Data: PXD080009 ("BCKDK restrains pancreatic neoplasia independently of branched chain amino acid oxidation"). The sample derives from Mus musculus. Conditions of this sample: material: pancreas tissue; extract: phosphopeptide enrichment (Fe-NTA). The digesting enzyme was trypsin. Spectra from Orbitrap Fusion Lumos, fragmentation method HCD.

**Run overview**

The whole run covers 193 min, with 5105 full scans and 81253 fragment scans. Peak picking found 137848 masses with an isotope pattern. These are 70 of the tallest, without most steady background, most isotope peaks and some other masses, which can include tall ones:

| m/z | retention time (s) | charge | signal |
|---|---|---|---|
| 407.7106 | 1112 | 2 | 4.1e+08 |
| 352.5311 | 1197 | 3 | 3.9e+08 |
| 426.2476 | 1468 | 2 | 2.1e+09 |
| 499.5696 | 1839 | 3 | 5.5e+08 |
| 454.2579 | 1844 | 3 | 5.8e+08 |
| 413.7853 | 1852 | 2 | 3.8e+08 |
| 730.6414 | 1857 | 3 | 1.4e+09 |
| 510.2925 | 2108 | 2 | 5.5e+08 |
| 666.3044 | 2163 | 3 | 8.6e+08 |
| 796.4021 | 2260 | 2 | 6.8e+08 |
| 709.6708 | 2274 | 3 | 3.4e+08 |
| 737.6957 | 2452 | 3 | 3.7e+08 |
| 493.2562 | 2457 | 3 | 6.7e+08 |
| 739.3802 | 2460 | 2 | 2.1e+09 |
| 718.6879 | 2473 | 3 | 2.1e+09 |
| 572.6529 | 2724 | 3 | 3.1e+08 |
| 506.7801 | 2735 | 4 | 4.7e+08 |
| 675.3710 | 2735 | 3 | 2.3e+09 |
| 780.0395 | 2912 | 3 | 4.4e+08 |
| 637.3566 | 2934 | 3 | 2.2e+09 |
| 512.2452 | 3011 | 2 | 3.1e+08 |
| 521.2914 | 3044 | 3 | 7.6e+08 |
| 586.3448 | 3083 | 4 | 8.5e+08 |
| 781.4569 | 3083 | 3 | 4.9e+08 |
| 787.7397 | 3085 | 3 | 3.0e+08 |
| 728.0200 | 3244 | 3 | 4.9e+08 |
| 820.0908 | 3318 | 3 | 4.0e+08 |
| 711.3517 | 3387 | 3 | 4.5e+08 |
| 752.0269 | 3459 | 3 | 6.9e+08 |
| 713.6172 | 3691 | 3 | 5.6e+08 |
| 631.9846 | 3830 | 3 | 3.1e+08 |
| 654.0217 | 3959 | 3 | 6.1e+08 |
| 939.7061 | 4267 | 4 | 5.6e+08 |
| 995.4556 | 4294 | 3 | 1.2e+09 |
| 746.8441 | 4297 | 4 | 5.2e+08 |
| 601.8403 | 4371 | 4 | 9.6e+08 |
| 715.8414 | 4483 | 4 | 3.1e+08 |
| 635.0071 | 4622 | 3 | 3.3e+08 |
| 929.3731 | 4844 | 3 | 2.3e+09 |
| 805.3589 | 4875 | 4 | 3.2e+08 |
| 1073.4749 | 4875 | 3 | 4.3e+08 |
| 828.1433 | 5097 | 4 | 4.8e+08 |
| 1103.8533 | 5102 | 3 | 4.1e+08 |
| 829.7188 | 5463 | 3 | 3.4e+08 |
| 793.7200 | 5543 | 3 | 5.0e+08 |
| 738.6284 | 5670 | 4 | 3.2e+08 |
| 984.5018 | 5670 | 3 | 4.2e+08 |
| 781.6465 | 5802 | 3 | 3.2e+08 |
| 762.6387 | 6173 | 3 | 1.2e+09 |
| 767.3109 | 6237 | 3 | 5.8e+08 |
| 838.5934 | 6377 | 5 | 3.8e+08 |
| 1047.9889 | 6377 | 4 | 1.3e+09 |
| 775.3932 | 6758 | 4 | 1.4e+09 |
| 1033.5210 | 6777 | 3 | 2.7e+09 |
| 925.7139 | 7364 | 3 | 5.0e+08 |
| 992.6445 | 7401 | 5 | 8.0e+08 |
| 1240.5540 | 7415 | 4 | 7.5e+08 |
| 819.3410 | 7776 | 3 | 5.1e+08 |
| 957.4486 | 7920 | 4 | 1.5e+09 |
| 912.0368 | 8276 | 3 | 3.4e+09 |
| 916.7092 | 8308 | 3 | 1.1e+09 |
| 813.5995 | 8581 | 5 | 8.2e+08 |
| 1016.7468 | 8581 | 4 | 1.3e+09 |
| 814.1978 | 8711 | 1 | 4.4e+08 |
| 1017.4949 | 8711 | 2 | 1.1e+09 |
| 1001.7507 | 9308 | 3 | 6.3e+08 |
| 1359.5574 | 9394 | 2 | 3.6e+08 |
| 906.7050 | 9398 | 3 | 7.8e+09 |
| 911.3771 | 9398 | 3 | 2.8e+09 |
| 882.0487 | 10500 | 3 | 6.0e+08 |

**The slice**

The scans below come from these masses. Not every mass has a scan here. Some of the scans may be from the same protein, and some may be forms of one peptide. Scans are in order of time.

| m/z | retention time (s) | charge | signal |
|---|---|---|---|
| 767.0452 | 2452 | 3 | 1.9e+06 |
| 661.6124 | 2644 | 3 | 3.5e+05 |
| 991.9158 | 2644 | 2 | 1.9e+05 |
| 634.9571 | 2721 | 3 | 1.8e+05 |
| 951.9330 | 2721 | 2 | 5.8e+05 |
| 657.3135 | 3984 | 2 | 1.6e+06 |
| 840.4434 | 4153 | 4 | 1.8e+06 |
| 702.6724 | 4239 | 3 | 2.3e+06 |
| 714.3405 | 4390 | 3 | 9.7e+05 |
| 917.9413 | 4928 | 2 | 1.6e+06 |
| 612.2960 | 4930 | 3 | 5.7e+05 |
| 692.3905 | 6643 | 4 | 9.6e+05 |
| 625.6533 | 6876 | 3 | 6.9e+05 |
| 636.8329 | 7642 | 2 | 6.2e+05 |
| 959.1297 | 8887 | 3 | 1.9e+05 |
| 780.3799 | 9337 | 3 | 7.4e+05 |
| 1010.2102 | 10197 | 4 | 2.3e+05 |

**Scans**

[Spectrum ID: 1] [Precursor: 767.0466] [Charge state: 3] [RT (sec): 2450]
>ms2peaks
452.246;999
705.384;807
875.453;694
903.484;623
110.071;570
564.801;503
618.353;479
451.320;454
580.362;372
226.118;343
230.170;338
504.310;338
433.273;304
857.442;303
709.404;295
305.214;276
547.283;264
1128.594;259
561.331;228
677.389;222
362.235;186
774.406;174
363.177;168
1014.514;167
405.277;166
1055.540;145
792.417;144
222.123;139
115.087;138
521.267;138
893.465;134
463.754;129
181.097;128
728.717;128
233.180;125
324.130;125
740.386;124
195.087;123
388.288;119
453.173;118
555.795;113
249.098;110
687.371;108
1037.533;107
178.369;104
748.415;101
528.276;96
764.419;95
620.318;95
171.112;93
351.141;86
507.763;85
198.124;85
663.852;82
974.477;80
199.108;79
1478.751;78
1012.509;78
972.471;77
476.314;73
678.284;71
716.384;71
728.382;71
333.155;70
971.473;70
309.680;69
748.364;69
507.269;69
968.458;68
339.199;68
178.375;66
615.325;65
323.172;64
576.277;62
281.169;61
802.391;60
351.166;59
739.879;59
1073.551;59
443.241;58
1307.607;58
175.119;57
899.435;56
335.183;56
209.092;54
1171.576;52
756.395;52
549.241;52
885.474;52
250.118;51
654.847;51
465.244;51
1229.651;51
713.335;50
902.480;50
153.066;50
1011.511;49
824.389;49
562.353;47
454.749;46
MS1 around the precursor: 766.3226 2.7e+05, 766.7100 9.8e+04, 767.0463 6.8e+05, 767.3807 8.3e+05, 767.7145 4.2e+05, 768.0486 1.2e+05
Matches:
- [+304.2071]-GAAGGSST[+79.9663]PTPQHGEEK[+304.2071], probability 55%
- [+304.2071]-GAAGGSSTPT[+79.9663]PQHGEEK[+304.2071], probability 40%
The fragments leave the site open.
What each peak is for the first candidate: imm. H at 110.07, int. PT-CO at 171.11, int. PT-H2O at 181.10, int. HG at 195.09, int. PQ-CO at 198.12, int. PT at 199.11, int. PQ at 226.12, whole tag at 305.21, int. HGE at 324.13, b1 at 362.24, int. PQH at 363.18, a2 at 405.28, b2 at 433.27, y5-H2O++ at 443.24, y1 at 451.32, y5++ at 452.25, int. HGEE at 453.17, a3 at 476.31, b3 at 504.31, y6-H2O++ at 507.27, y6-NH3++ at 507.76, int. PQHGE at 549.24, y7-H2O++ at 555.80, b4 at 561.33, y2-H2O at 562.35, y7++ at 564.80, y2 at 580.36, y8++ at 615.33, b5 at 618.35, y9-H2O++ at 654.85, y9++ at 663.85, a6 at 677.39, int. PQHGEE at 678.28, b6-H2O at 687.37, b6 at 705.38, y3 at 709.40, y4-H2O at 748.42, a7 at 764.42, b7-H2O at 774.41, b7 at 792.42, b8-H3PO4 at 875.45, y5-H2O at 885.47, y5 at 903.48, y6-NH3 at 1014.51, b10-H3PO4 at 1073.55, y7 at 1128.59, y8 at 1229.65

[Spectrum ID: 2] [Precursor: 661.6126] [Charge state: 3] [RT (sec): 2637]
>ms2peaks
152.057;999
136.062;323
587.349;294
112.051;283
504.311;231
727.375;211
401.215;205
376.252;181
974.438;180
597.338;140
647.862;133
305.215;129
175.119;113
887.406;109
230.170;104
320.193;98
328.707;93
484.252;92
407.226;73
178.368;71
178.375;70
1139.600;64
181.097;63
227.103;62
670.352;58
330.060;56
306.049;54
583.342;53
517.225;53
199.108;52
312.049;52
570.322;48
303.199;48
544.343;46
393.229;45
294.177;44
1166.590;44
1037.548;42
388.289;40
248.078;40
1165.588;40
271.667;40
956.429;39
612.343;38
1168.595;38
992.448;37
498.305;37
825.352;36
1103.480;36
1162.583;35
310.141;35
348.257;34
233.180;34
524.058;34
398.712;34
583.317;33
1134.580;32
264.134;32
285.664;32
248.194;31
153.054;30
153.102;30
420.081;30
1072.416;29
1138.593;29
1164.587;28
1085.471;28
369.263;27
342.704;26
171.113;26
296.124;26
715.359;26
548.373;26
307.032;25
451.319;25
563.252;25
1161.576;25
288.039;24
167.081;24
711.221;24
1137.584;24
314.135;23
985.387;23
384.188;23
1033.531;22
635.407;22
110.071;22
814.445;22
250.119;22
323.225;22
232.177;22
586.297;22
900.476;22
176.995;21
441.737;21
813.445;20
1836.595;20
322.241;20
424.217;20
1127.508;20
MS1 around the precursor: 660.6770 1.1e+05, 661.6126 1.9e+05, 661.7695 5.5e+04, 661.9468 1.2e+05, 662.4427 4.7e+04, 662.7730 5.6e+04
Matches:
- [+304.2071]-AQT[+79.9663]PESC[+57.0215]GSVT[+79.9663]PER, probability 98%
What each peak is: y1 at 175.12, int. PES-H2O at 296.12, whole tag at 305.22, int. PES at 314.14, a1 at 348.26, b1 at 376.25, y3-NH3 at 384.19, y3 at 401.22, y4-H3PO4 at 484.25, b2 at 504.31, y5-H3PO4 at 583.32, b3-H3PO4 at 587.35, y6-H3PO4 at 670.35, y7-H3PO4 at 727.38, b5-H3PO4 at 813.45, y7 at 825.35, y8-H3PO4 at 887.41, b6-H3PO4 at 900.48, y9-H3PO4 at 974.44, y8 at 985.39, y9 at 1072.42, y10-H3PO4 at 1103.48

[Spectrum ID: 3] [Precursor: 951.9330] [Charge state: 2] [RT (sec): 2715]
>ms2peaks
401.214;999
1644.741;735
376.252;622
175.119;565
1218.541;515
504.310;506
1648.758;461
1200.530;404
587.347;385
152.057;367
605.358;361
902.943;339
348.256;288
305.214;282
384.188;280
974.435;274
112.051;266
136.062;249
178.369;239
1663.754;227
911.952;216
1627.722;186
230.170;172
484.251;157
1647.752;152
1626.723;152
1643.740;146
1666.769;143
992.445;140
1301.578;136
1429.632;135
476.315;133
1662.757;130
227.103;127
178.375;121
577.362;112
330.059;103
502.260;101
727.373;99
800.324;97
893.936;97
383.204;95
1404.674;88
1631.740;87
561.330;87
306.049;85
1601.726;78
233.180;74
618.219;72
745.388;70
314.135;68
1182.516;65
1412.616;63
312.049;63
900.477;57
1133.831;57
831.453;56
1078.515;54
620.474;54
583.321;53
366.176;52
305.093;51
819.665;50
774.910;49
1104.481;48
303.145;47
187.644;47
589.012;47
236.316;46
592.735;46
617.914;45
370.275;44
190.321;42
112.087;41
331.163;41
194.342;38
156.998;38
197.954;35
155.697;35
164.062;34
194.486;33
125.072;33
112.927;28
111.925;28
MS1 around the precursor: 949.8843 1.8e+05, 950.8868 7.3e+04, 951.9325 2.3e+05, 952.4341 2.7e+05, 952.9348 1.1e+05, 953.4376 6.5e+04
Relative to scan 2, the neutral mass is about 79.96 Da lighter. Shared peaks include scan 2's b1, b2, y1 and y3.
Matches:
- [+304.2071]-AQTPESC[+57.0215]GSVT[+79.9663]PER, probability 85%
- [+304.2071]-AQTPESC[+57.0215]GS[+79.9663]VTPER, probability 5%
The fragments leave the site open.
What each peak is for the first candidate: imm. R-NH3 at 112.09, y1 at 175.12, int. PE at 227.10, int. SC[+57.0215]G at 305.09, whole tag at 305.21, int. PES at 314.14, a1 at 348.26, b1 at 376.25, y3-H2O at 383.20, y3-NH3 at 384.19, y3 at 401.21, a2 at 476.32, y4-H3PO4 at 484.25, b2 at 504.31, a3 at 577.36, y5-H3PO4 at 583.32, b3-H2O at 587.35, b3 at 605.36, int. PESC[+57.0215]GS at 618.22, y7-H3PO4 at 727.37, b5 at 831.45, b6-H2O at 900.48, precursor-H3PO4++ at 902.94, y9-H3PO4 at 974.44, b7 at 1078.52, y11-H3PO4 at 1200.53, y12-H3PO4 at 1301.58, b11-H3PO4 at 1404.67, y13-H3PO4 at 1429.63

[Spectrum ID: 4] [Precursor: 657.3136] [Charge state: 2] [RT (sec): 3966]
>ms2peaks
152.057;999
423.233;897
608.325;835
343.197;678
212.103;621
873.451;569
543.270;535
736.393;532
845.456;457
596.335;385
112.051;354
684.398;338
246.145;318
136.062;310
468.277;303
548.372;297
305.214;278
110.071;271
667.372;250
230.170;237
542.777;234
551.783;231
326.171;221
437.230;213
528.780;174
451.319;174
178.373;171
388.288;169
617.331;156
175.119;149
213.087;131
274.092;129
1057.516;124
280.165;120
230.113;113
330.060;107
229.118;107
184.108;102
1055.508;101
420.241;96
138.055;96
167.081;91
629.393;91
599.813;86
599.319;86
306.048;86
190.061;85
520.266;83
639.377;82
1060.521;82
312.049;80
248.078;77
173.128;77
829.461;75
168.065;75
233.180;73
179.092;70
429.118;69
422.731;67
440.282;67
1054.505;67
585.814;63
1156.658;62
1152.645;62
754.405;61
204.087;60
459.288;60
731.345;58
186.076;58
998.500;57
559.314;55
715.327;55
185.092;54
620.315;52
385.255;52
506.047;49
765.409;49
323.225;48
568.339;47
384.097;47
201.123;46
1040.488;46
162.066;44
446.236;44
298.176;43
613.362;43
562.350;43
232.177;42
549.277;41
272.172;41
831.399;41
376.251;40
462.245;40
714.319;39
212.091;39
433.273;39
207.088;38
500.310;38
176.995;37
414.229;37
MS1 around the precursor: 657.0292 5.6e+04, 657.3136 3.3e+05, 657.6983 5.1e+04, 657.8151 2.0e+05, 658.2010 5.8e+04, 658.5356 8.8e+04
Matches:
- [+304.2071]-YQAS[+79.9663]HPNL, probability 99%
What each peak is: imm. H at 110.07, y2-NH3 at 229.12, y2 at 246.15, whole tag at 305.21, y3-NH3 at 326.17, y3 at 343.20, b5-H3PO4++ at 437.23, a1 at 440.28, y4-H2O at 462.25, b1 at 468.28, b7-H3PO4++ at 542.78, y5-H3PO4 at 549.28, a2 at 568.34, b2 at 596.34, precursor-H3PO4++ at 608.33, y6-H3PO4 at 620.32, a3 at 639.38, b3 at 667.37, b4-H3PO4 at 736.39, b5-H3PO4 at 873.45

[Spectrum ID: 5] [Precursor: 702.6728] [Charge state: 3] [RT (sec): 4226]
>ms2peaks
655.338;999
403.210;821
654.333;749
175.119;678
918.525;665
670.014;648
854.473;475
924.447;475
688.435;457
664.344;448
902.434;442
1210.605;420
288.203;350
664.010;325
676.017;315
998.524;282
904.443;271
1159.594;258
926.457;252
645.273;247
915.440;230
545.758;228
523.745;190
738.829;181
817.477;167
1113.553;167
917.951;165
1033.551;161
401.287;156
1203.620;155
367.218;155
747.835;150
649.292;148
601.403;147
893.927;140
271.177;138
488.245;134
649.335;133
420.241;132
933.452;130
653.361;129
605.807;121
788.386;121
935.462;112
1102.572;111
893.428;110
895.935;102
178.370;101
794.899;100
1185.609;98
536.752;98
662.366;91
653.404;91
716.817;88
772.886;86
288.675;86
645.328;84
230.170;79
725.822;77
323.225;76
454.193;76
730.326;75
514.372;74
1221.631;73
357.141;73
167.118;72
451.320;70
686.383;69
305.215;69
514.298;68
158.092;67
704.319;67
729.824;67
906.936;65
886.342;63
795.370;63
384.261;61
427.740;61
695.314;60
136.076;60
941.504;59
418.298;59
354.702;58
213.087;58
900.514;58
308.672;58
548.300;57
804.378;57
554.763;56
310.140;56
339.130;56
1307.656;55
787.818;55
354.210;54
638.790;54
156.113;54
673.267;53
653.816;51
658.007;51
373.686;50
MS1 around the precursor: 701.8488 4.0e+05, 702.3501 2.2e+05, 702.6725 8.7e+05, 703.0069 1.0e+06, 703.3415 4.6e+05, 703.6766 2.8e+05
Matches:
- [+304.2071]-DRGGDTS[+79.9663]DTESSIIIR, probability 85%
- [+304.2071]-DRGGDT[+79.9663]SDTESSIIIR, probability 15%
The fragments leave the site open.
What each peak is for the first candidate: y1-NH3 at 158.09, y1 at 175.12, y2-NH3 at 271.18, y2 at 288.20, b2++ at 288.68, whole tag at 305.22, b3-NH3++ at 308.67, y3-NH3 at 384.26, y3 at 401.29, b5++ at 403.21, b1 at 420.24, b7-H3PO4++ at 488.25, y4 at 514.37, b8-H3PO4++ at 545.76, y5 at 601.40, b9++ at 645.27, precursor-H3PO4+++ at 670.01, y6 at 688.44, b11-H3PO4++ at 704.32, b12-H3PO4++ at 747.84, b12-H2O++ at 787.82, b5-NH3 at 788.39, y15-H3PO4++ at 794.90, b13-H3PO4++ at 804.38, y7 at 817.48, y8-H2O at 900.51, y8 at 918.53, y9 at 1033.55, y10-H3PO4 at 1102.57, y11-H3PO4 at 1203.62

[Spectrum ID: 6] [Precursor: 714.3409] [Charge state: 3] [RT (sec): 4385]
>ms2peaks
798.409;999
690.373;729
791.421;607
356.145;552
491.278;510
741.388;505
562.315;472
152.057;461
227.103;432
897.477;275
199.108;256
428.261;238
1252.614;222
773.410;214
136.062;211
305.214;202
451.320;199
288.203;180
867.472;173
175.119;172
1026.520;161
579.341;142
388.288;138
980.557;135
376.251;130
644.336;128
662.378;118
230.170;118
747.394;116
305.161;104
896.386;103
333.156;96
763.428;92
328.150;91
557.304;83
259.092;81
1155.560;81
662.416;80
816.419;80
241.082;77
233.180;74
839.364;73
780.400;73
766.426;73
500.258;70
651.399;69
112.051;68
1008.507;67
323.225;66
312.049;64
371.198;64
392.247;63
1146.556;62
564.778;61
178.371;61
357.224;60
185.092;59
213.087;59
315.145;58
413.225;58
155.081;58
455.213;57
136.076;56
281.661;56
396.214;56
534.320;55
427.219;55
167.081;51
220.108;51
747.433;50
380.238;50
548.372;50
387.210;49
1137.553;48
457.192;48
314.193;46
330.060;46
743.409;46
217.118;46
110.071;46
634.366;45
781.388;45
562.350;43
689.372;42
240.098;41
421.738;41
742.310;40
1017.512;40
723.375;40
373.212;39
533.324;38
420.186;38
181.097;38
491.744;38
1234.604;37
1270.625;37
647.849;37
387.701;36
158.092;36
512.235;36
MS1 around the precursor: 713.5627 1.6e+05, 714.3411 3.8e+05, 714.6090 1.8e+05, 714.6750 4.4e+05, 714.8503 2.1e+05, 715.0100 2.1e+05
Matches:
- [+304.2071]-ADAQTPEEVGPSEAS[+79.9663]LR, probability 99%
What each peak is: int. GP at 155.08, y1-NH3 at 158.09, int. PS-H2O at 167.08, y1 at 175.12, int. TP-H2O at 181.10, int. PS at 185.09, int. TP at 199.11, int. PE at 227.10, int. EE-H2O at 241.08, int. EE at 259.09, y2 at 288.20, whole tag at 305.21, int. TPE at 328.15, int. PEE at 356.15, y3-H3PO4 at 357.22, y7-H3PO4++ at 371.20, b1 at 376.25, y7++ at 420.19, y4-H3PO4 at 428.26, int. PEEV at 455.21, int. TPEE at 457.19, b2 at 491.28, int. PEEVG at 512.24, a3 at 534.32, y5-H3PO4 at 557.30, b3 at 562.32, y6-H3PO4 at 644.34, a4 at 662.38, b4 at 690.37, y7-H3PO4 at 741.39, y6 at 742.31, a5 at 763.43, b5-H2O at 773.41, b5 at 791.42, y8-H3PO4 at 798.41, y7 at 839.36, y8 at 896.39, y9-H3PO4 at 897.48, b7 at 1017.51, y10-H3PO4 at 1026.52, b8 at 1146.56, y11-H3PO4 at 1155.56, y12-H3PO4 at 1252.61

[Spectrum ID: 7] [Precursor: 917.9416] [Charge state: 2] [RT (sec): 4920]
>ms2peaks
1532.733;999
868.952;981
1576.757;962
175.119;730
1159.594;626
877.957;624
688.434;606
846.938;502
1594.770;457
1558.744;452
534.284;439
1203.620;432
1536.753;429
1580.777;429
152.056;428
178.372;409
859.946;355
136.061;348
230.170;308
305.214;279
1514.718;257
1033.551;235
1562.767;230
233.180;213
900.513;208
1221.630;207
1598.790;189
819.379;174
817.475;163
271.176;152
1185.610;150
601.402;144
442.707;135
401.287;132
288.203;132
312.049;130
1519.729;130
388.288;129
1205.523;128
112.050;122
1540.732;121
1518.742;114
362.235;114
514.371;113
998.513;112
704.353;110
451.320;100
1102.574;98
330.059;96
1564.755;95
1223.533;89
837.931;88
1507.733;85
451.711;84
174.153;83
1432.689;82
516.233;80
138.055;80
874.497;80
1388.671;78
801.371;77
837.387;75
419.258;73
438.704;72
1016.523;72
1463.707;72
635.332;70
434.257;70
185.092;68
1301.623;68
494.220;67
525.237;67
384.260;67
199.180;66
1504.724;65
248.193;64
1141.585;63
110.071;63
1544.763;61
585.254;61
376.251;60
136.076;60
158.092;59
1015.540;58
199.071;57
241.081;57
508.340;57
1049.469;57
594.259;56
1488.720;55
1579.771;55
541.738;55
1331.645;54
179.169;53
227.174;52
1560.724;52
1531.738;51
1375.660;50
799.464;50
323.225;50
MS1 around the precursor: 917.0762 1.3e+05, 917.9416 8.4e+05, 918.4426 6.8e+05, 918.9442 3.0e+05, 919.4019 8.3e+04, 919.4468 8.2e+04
Compared with scan 5, this peptide measures about 271.13 Da lighter. Shared peaks include scan 5's y1, y2, y3, y4, y5, y6 and y7.
Matches:
- [+304.2071]-GGDTSDT[+79.9663]ESSIIIR, probability 75%
- [+304.2071]-GGDTS[+79.9663]DTESSIIIR, probability 20%
The fragments leave the site open.
What each peak is for the first candidate: y1-NH3 at 158.09, y1 at 175.12, y2-NH3 at 271.18, y2 at 288.20, whole tag at 305.21, b1 at 362.24, y3-NH3 at 384.26, y3 at 401.29, b2 at 419.26, y4 at 514.37, b3 at 534.28, y5 at 601.40, b4 at 635.33, y6 at 688.43, b5-H2O at 704.35, y7-H2O at 799.46, y7 at 817.48, b6-H2O at 819.38, b6 at 837.39, precursor-H3PO4++ at 868.95, y8-H3PO4 at 900.51, y9-H3PO4 at 1015.54, b8-H3PO4 at 1049.47, y10-H3PO4 at 1102.57, y11-H3PO4 at 1203.62, b10-H3PO4 at 1223.53, y13-H3PO4 at 1375.66

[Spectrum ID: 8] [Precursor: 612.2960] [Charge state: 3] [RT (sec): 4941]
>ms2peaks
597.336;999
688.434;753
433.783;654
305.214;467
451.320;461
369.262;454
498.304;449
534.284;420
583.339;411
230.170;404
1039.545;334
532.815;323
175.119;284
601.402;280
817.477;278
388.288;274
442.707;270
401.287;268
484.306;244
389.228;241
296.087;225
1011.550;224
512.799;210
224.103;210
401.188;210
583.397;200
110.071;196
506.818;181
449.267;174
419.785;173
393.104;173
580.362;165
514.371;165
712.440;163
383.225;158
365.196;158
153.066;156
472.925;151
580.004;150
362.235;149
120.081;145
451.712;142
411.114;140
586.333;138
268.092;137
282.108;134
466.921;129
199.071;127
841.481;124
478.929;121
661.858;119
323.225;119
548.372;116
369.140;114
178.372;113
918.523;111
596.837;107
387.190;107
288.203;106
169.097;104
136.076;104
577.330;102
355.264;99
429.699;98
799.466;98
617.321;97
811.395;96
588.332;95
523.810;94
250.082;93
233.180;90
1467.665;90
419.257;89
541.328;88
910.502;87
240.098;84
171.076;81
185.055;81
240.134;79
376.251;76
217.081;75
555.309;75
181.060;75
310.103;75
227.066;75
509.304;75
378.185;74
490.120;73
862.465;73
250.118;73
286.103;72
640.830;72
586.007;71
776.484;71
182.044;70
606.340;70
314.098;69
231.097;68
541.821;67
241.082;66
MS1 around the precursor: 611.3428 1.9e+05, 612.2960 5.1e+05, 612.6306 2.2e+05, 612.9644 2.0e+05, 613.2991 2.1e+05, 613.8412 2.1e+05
Compared with scan 5, this peptide measures about 271.13 Da lighter. Shared peaks include scan 5's y1, y2, y3, y4, y5, y6, y7 and y8.
Matches:
- [+304.2071]-GGDTS[+79.9663]DTESSIIIR, probability 60%
- [+304.2071]-GGDT[+79.9663]SDTESSIIIR, probability 35%
The fragments leave the site open.
What each peak is for the first candidate: y1 at 175.12, y2 at 288.20, whole tag at 305.21, b1 at 362.24, y3 at 401.29, b2 at 419.26, y4 at 514.37, b3 at 534.28, y5-H2O at 583.40, y5 at 601.40, b4-H2O at 617.32, y6 at 688.43, y7-H2O at 799.47, y7 at 817.48, y8 at 918.52

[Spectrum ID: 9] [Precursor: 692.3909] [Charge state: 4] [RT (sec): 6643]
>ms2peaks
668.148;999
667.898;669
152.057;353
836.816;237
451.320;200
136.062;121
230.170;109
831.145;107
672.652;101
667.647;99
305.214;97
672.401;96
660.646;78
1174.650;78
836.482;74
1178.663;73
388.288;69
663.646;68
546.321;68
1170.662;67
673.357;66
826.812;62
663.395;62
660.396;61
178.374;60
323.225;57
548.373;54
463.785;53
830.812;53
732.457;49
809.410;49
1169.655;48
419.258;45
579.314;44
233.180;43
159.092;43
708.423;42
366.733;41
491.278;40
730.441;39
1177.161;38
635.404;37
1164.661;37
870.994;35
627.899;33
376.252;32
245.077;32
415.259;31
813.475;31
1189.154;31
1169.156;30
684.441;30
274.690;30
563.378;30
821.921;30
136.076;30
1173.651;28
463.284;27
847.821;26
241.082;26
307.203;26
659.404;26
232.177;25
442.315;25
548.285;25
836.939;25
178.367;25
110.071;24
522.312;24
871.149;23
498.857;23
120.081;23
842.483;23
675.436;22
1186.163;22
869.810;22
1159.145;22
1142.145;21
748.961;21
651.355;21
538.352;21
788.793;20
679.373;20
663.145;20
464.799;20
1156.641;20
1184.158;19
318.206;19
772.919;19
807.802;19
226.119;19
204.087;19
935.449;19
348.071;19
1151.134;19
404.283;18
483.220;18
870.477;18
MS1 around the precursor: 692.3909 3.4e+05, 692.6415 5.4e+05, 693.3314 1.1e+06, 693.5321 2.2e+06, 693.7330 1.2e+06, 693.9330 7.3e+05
Matches:
- [+304.2071]-AST[+79.9663]LLRDEELEEIK[+304.2071]K[+304.2071], probability 90%
- [+304.2071]-AS[+79.9663]TLLRDEELEEIK[+304.2071]K[+304.2071], probability 5%
The fragments leave the site open.
What each peak is for the first candidate: whole tag at 305.21, b1 at 376.25, y2++ at 442.32, y1 at 451.32, b2 at 463.28, b6-H3PO4++ at 464.80, y3++ at 498.86, b7-H3PO4++ at 522.31, b3-H3PO4 at 546.32, y4++ at 563.38, y5++ at 627.90, b9-H3PO4++ at 651.36, b4-H3PO4 at 659.40, precursor-H3PO4++++ at 667.90, precursor-H3PO4++++ isotope at 668.15, y6-H2O++ at 675.44, y6++ at 684.44, y12+++ at 708.42, y7++ at 748.96, b12-H3PO4++ at 836.94, y9++ at 870.99

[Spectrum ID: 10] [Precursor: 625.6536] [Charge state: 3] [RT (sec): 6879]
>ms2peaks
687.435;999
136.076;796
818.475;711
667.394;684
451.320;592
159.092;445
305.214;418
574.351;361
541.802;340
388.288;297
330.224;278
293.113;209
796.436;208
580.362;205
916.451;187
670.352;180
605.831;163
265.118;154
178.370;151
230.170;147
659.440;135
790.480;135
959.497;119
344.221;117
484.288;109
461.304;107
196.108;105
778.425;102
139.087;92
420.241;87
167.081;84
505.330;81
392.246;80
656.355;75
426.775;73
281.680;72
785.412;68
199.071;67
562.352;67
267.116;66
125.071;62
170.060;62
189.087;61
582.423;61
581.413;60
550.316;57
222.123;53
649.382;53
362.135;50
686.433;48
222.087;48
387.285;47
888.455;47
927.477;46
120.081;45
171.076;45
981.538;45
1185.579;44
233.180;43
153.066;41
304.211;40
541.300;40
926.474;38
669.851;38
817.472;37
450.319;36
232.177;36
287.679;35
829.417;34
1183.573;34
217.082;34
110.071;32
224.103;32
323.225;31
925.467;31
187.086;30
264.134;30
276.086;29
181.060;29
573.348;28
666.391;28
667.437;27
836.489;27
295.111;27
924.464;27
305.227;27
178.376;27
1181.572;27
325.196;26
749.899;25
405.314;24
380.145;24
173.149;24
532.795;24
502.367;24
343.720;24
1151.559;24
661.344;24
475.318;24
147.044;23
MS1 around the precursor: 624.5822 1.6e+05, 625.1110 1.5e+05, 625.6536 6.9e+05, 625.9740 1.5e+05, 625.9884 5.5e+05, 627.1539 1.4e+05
Matches:
- [+304.2071]-SLS[+79.9663]LMYESEK[+304.2071], probability 99%
What each peak is: imm. Y at 136.08, int. ES-CO at 189.09, int. ES-H2O at 199.07, int. ES at 217.08, int. YE-CO at 265.12, int. MY-CO at 267.12, y2-H2O++ at 281.68, int. YE at 293.11, int. MY at 295.11, whole tag at 305.21, y3-H2O++ at 325.20, int. YES-H2O at 362.14, int. YES at 380.15, b1 at 392.25, y1 at 451.32, b2 at 505.33, y2-H2O at 562.35, b3-H3PO4 at 574.35, y2 at 580.36, y3-H2O at 649.38, y3 at 667.39, b4-H3PO4 at 687.44, y4-H2O at 778.43, b4 at 785.41, y4 at 796.44, b5-H3PO4 at 818.48, a5 at 888.46, b5 at 916.45, y5 at 959.50, b6-H3PO4 at 981.54

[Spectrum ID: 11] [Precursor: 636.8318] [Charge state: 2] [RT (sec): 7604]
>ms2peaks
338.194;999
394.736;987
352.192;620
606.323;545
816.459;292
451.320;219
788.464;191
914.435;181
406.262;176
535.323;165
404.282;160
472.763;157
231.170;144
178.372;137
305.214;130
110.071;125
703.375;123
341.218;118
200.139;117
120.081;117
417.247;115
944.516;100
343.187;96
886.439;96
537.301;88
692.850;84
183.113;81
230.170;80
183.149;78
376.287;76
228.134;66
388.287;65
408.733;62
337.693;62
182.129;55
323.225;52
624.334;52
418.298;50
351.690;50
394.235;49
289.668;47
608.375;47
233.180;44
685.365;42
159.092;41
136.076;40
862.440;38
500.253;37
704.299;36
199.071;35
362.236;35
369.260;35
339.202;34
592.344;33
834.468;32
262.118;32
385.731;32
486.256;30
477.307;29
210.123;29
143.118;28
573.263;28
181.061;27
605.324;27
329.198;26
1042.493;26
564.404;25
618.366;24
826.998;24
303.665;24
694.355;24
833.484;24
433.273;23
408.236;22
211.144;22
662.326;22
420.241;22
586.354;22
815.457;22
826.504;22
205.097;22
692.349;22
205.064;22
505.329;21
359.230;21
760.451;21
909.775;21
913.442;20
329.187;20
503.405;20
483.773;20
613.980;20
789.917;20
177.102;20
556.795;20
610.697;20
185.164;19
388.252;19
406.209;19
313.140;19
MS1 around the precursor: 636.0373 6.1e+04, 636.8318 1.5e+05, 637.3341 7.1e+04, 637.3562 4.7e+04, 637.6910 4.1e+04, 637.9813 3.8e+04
Matches:
- [+304.2071]-TMS[+79.9663]PIQVL, probability 99%
What each peak is: y2 at 231.17, whole tag at 305.21, y3-H2O at 341.22, y3 at 359.23, b1 at 406.26, b2 at 537.30, b3-H3PO4 at 606.32, b4-H3PO4 at 703.38, b3 at 704.30, b5-H3PO4 at 816.46, a5 at 886.44, b5 at 914.44, b6-H3PO4 at 944.52, b6 at 1042.49

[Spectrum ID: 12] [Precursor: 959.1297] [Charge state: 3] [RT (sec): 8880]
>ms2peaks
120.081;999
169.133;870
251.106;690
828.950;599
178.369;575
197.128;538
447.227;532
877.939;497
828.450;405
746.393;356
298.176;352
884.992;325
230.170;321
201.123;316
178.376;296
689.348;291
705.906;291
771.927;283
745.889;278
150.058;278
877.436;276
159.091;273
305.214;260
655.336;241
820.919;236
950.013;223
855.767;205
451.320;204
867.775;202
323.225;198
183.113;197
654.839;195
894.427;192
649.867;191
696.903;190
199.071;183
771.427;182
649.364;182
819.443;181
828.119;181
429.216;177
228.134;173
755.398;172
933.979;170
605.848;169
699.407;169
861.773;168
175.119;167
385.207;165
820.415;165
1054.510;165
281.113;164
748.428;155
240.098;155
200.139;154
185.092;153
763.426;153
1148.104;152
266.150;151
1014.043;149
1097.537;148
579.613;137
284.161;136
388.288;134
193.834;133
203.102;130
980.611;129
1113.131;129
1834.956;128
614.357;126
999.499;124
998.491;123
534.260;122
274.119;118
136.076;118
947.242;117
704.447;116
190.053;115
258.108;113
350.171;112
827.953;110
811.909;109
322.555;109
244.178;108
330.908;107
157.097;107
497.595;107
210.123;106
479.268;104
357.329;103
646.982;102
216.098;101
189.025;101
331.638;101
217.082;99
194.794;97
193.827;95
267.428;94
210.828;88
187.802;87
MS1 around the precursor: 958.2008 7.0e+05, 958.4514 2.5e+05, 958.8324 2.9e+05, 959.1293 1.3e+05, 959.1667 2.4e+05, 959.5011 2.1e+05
Matches:
- [+304.2071]-SK[+304.2071]SS[+79.9663]TESLMNLEQSMSPVTM, probability 40%
- [+304.2071]-SK[+304.2071]SST[+79.9663]ESLMNLEQSMSPVTM, probability 25%
- [+304.2071]-SK[+304.2071]S[+79.9663]STESLMNLEQSMSPVTM, probability 20%
- [+304.2071]-S[+79.9663]K[+304.2071]SSTESLMNLEQSMSPVTM, probability 10%
The fragments leave the site open.
What each peak is for the first candidate: y1 at 150.06, y2 at 251.11, int. SPV-H2O at 266.15, int. SPV at 284.16, int. PVT at 298.18, whole tag at 305.21, y3 at 350.17, int. SPVT at 385.21, y4-H2O at 429.22, y4 at 447.23, y5 at 534.26, b6-H3PO4++ at 605.85, b7-H3PO4++ at 649.36, b7-H3PO4++ isotope at 649.87, b6++ at 654.84, b6++ isotope at 655.34, b7-H2O++ at 689.35, b8-H3PO4++ at 705.91, b8-H2O++ at 745.89, b8-H2O++ isotope at 746.39, b9-H3PO4++ at 771.43, b9-H3PO4++ isotope at 771.93, b9-NH3++ at 811.91, b9++ at 820.42, b9++ isotope at 820.92, b10-H3PO4++ at 828.45, b10-H3PO4++ isotope at 828.95, b10++ at 877.44, b10++ isotope at 877.94, b11-H3PO4++ at 884.99, b11++ at 933.98, b12++ at 998.49, b14-NH3++ at 1097.54

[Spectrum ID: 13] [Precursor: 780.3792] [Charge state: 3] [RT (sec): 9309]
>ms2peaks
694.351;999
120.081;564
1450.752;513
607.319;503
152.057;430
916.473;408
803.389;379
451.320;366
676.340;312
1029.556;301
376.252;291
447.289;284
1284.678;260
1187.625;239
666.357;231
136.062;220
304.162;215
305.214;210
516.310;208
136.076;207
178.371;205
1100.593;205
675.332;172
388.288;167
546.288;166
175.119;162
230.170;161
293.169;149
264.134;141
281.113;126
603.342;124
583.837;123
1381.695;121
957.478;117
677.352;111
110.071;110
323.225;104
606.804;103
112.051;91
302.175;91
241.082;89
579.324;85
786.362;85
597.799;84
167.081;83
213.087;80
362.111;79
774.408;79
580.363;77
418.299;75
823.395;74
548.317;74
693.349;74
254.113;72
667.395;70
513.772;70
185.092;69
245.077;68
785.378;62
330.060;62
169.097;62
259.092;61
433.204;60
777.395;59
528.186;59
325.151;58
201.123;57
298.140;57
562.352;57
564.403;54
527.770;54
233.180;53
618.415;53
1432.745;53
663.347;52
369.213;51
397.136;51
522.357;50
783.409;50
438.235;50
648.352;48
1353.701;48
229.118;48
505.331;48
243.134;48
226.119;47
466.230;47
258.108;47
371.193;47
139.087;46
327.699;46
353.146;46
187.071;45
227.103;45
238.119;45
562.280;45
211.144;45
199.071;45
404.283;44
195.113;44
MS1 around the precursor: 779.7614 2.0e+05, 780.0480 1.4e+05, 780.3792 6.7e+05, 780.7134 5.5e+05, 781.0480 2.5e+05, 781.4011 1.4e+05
Matches:
- [+304.2071]-AAC[+57.0215]SPPS[+79.9663]PSALIQELEER, probability 99%
What each peak is: int. SP-H2O at 167.08, y1 at 175.12, int. SP at 185.09, int. PP at 195.11, int. EE-H2O at 241.08, int. EL at 243.13, int. QE at 258.11, int. EE at 259.09, y2 at 304.16, whole tag at 305.21, int. PPS[+79.9663] at 362.11, int. PSAL at 369.21, int. IQE at 371.19, b1 at 376.25, y3 at 433.20, b2 at 447.29, y4 at 546.29, a3 at 579.32, b3 at 607.32, a4 at 666.36, y5 at 675.33, b4-H2O at 676.34, y12-H3PO4++ at 677.35, b4 at 694.35, y14-H3PO4++ at 774.41, y6-H2O at 785.38, y6-NH3 at 786.36, y6 at 803.39, y14++ at 823.40, y7 at 916.47, b7-H3PO4 at 957.48, y8 at 1029.56, y9 at 1100.59, y10 at 1187.63, y11 at 1284.68, y12-H3PO4 at 1353.70, y13-H3PO4 at 1450.75

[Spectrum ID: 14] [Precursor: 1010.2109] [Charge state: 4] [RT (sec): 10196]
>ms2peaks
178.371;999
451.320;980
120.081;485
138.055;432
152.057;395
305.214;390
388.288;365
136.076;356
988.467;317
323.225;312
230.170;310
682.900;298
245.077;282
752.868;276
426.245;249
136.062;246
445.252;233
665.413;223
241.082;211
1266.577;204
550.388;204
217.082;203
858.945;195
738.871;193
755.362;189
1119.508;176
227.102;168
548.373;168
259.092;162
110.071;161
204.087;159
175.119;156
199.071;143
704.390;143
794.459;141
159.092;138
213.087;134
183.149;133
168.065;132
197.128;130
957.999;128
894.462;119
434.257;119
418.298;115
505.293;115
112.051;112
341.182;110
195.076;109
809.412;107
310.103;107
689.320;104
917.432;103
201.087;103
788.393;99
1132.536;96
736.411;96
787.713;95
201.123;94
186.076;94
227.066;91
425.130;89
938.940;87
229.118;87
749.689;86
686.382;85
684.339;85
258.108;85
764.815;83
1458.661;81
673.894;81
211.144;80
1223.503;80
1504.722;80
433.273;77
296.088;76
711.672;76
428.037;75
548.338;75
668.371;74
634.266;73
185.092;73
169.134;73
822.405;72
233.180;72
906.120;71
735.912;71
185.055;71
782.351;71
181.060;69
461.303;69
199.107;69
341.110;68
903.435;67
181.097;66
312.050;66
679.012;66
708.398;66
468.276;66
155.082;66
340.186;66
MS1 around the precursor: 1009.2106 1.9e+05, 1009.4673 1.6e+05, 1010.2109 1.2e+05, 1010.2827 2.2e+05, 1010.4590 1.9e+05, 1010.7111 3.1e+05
Matches:
- [+304.2071]-QQFHS[+79.9663]K[+304.2071]PADSDSDDDPLEAFMAEVEDQAAR, probability 30%
- [+304.2071]-QQFHSK[+304.2071]PADS[+79.9663]DSDDDPLEAFMAEVEDQAAR, probability 30%
- [+304.2071]-QQFHSK[+304.2071]PADSDS[+79.9663]DDDPLEAFMAEVEDQAAR, probability 30%
The fragments leave the site open.
What each peak is for the first candidate: imm. H at 110.07, imm. F at 120.08, y1 at 175.12, whole tag at 305.21, b1 at 433.27, y4 at 445.25, b6-H3PO4++ at 673.89, y6 at 689.32, b3 at 708.40, y7 at 788.39, y8 at 917.43, y9 at 988.47, y10 at 1119.51, b15-H3PO4++ at 1132.54, y11 at 1266.58

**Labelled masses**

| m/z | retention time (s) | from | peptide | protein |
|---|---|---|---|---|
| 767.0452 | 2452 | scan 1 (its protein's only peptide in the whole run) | [+304.2071]-GAAGGSST[+79.9663]PTPQHGEEK[+304.2071] (site uncertain) | Lzts3 (rests on one peptide) |
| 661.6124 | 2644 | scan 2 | [+304.2071]-AQT[+79.9663]PESC[+57.0215]GSVT[+79.9663]PER | Filip1l |
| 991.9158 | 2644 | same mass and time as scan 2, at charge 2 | [+304.2071]-AQT[+79.9663]PESC[+57.0215]GSVT[+79.9663]PER | Filip1l |
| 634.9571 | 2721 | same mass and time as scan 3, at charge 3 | [+304.2071]-AQTPESC[+57.0215]GSVT[+79.9663]PER (site uncertain) | Filip1l |
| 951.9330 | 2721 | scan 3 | [+304.2071]-AQTPESC[+57.0215]GSVT[+79.9663]PER (site uncertain) | Filip1l |
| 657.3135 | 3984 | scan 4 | [+304.2071]-YQAS[+79.9663]HPNL | Snap29 |
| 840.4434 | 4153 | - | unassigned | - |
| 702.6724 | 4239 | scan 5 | [+304.2071]-DRGGDTS[+79.9663]DTESSIIIR (site uncertain) | Sp100 |
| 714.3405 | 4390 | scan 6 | [+304.2071]-ADAQTPEEVGPSEAS[+79.9663]LR | Vma22 |
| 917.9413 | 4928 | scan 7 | [+304.2071]-GGDTSDT[+79.9663]ESSIIIR (site uncertain) | Sp100 |
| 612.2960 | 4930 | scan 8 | [+304.2071]-GGDTS[+79.9663]DTESSIIIR (site uncertain) | Sp100 |
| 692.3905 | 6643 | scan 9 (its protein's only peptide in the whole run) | [+304.2071]-AST[+79.9663]LLRDEELEEIK[+304.2071]K[+304.2071] (site uncertain) | Chp1 (rests on one peptide) |
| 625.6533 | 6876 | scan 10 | [+304.2071]-SLS[+79.9663]LMYESEK[+304.2071] | Snap29 |
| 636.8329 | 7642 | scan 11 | [+304.2071]-TMS[+79.9663]PIQVL | Filip1l |
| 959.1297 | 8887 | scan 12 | [+304.2071]-SK[+304.2071]SS[+79.9663]TESLMNLEQSMSPVTM (site uncertain) | Filip1l |
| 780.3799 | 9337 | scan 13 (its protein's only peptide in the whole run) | [+304.2071]-AAC[+57.0215]SPPS[+79.9663]PSALIQELEER | Lzts3 (rests on one peptide) |
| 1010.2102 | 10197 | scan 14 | [+304.2071]-QQFHS[+79.9663]K[+304.2071]PADSDSDDDPLEAFMAEVEDQAAR (site uncertain) | Ddx42 |

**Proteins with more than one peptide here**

- Scans 1 and 13: 2 peptides of Leucine zipper putative tumor suppressor 3 (Lzts3, A2AHG0). These scans cover residues 337-354 and 668-684 of its 700 residues.
- Scans 2, 3, 11 and 12: 3 peptides of Filamin A-interacting protein 1-like (Filip1l, Q6P6L0). These scans cover residues 957-976 and 982-1003 of its 1131 residues.
- Scans 4 and 10: 2 peptides of Synaptosomal-associated protein 29 (Snap29, Q9ERB0). These scans cover residues 63-72 and 160-167 of its 260 residues.
- Scans 5, 7 and 8: 2 peptides of Nuclear autoantigen Sp-100 (Sp100, O35892). These scans cover residues 308-323 of its 482 residues.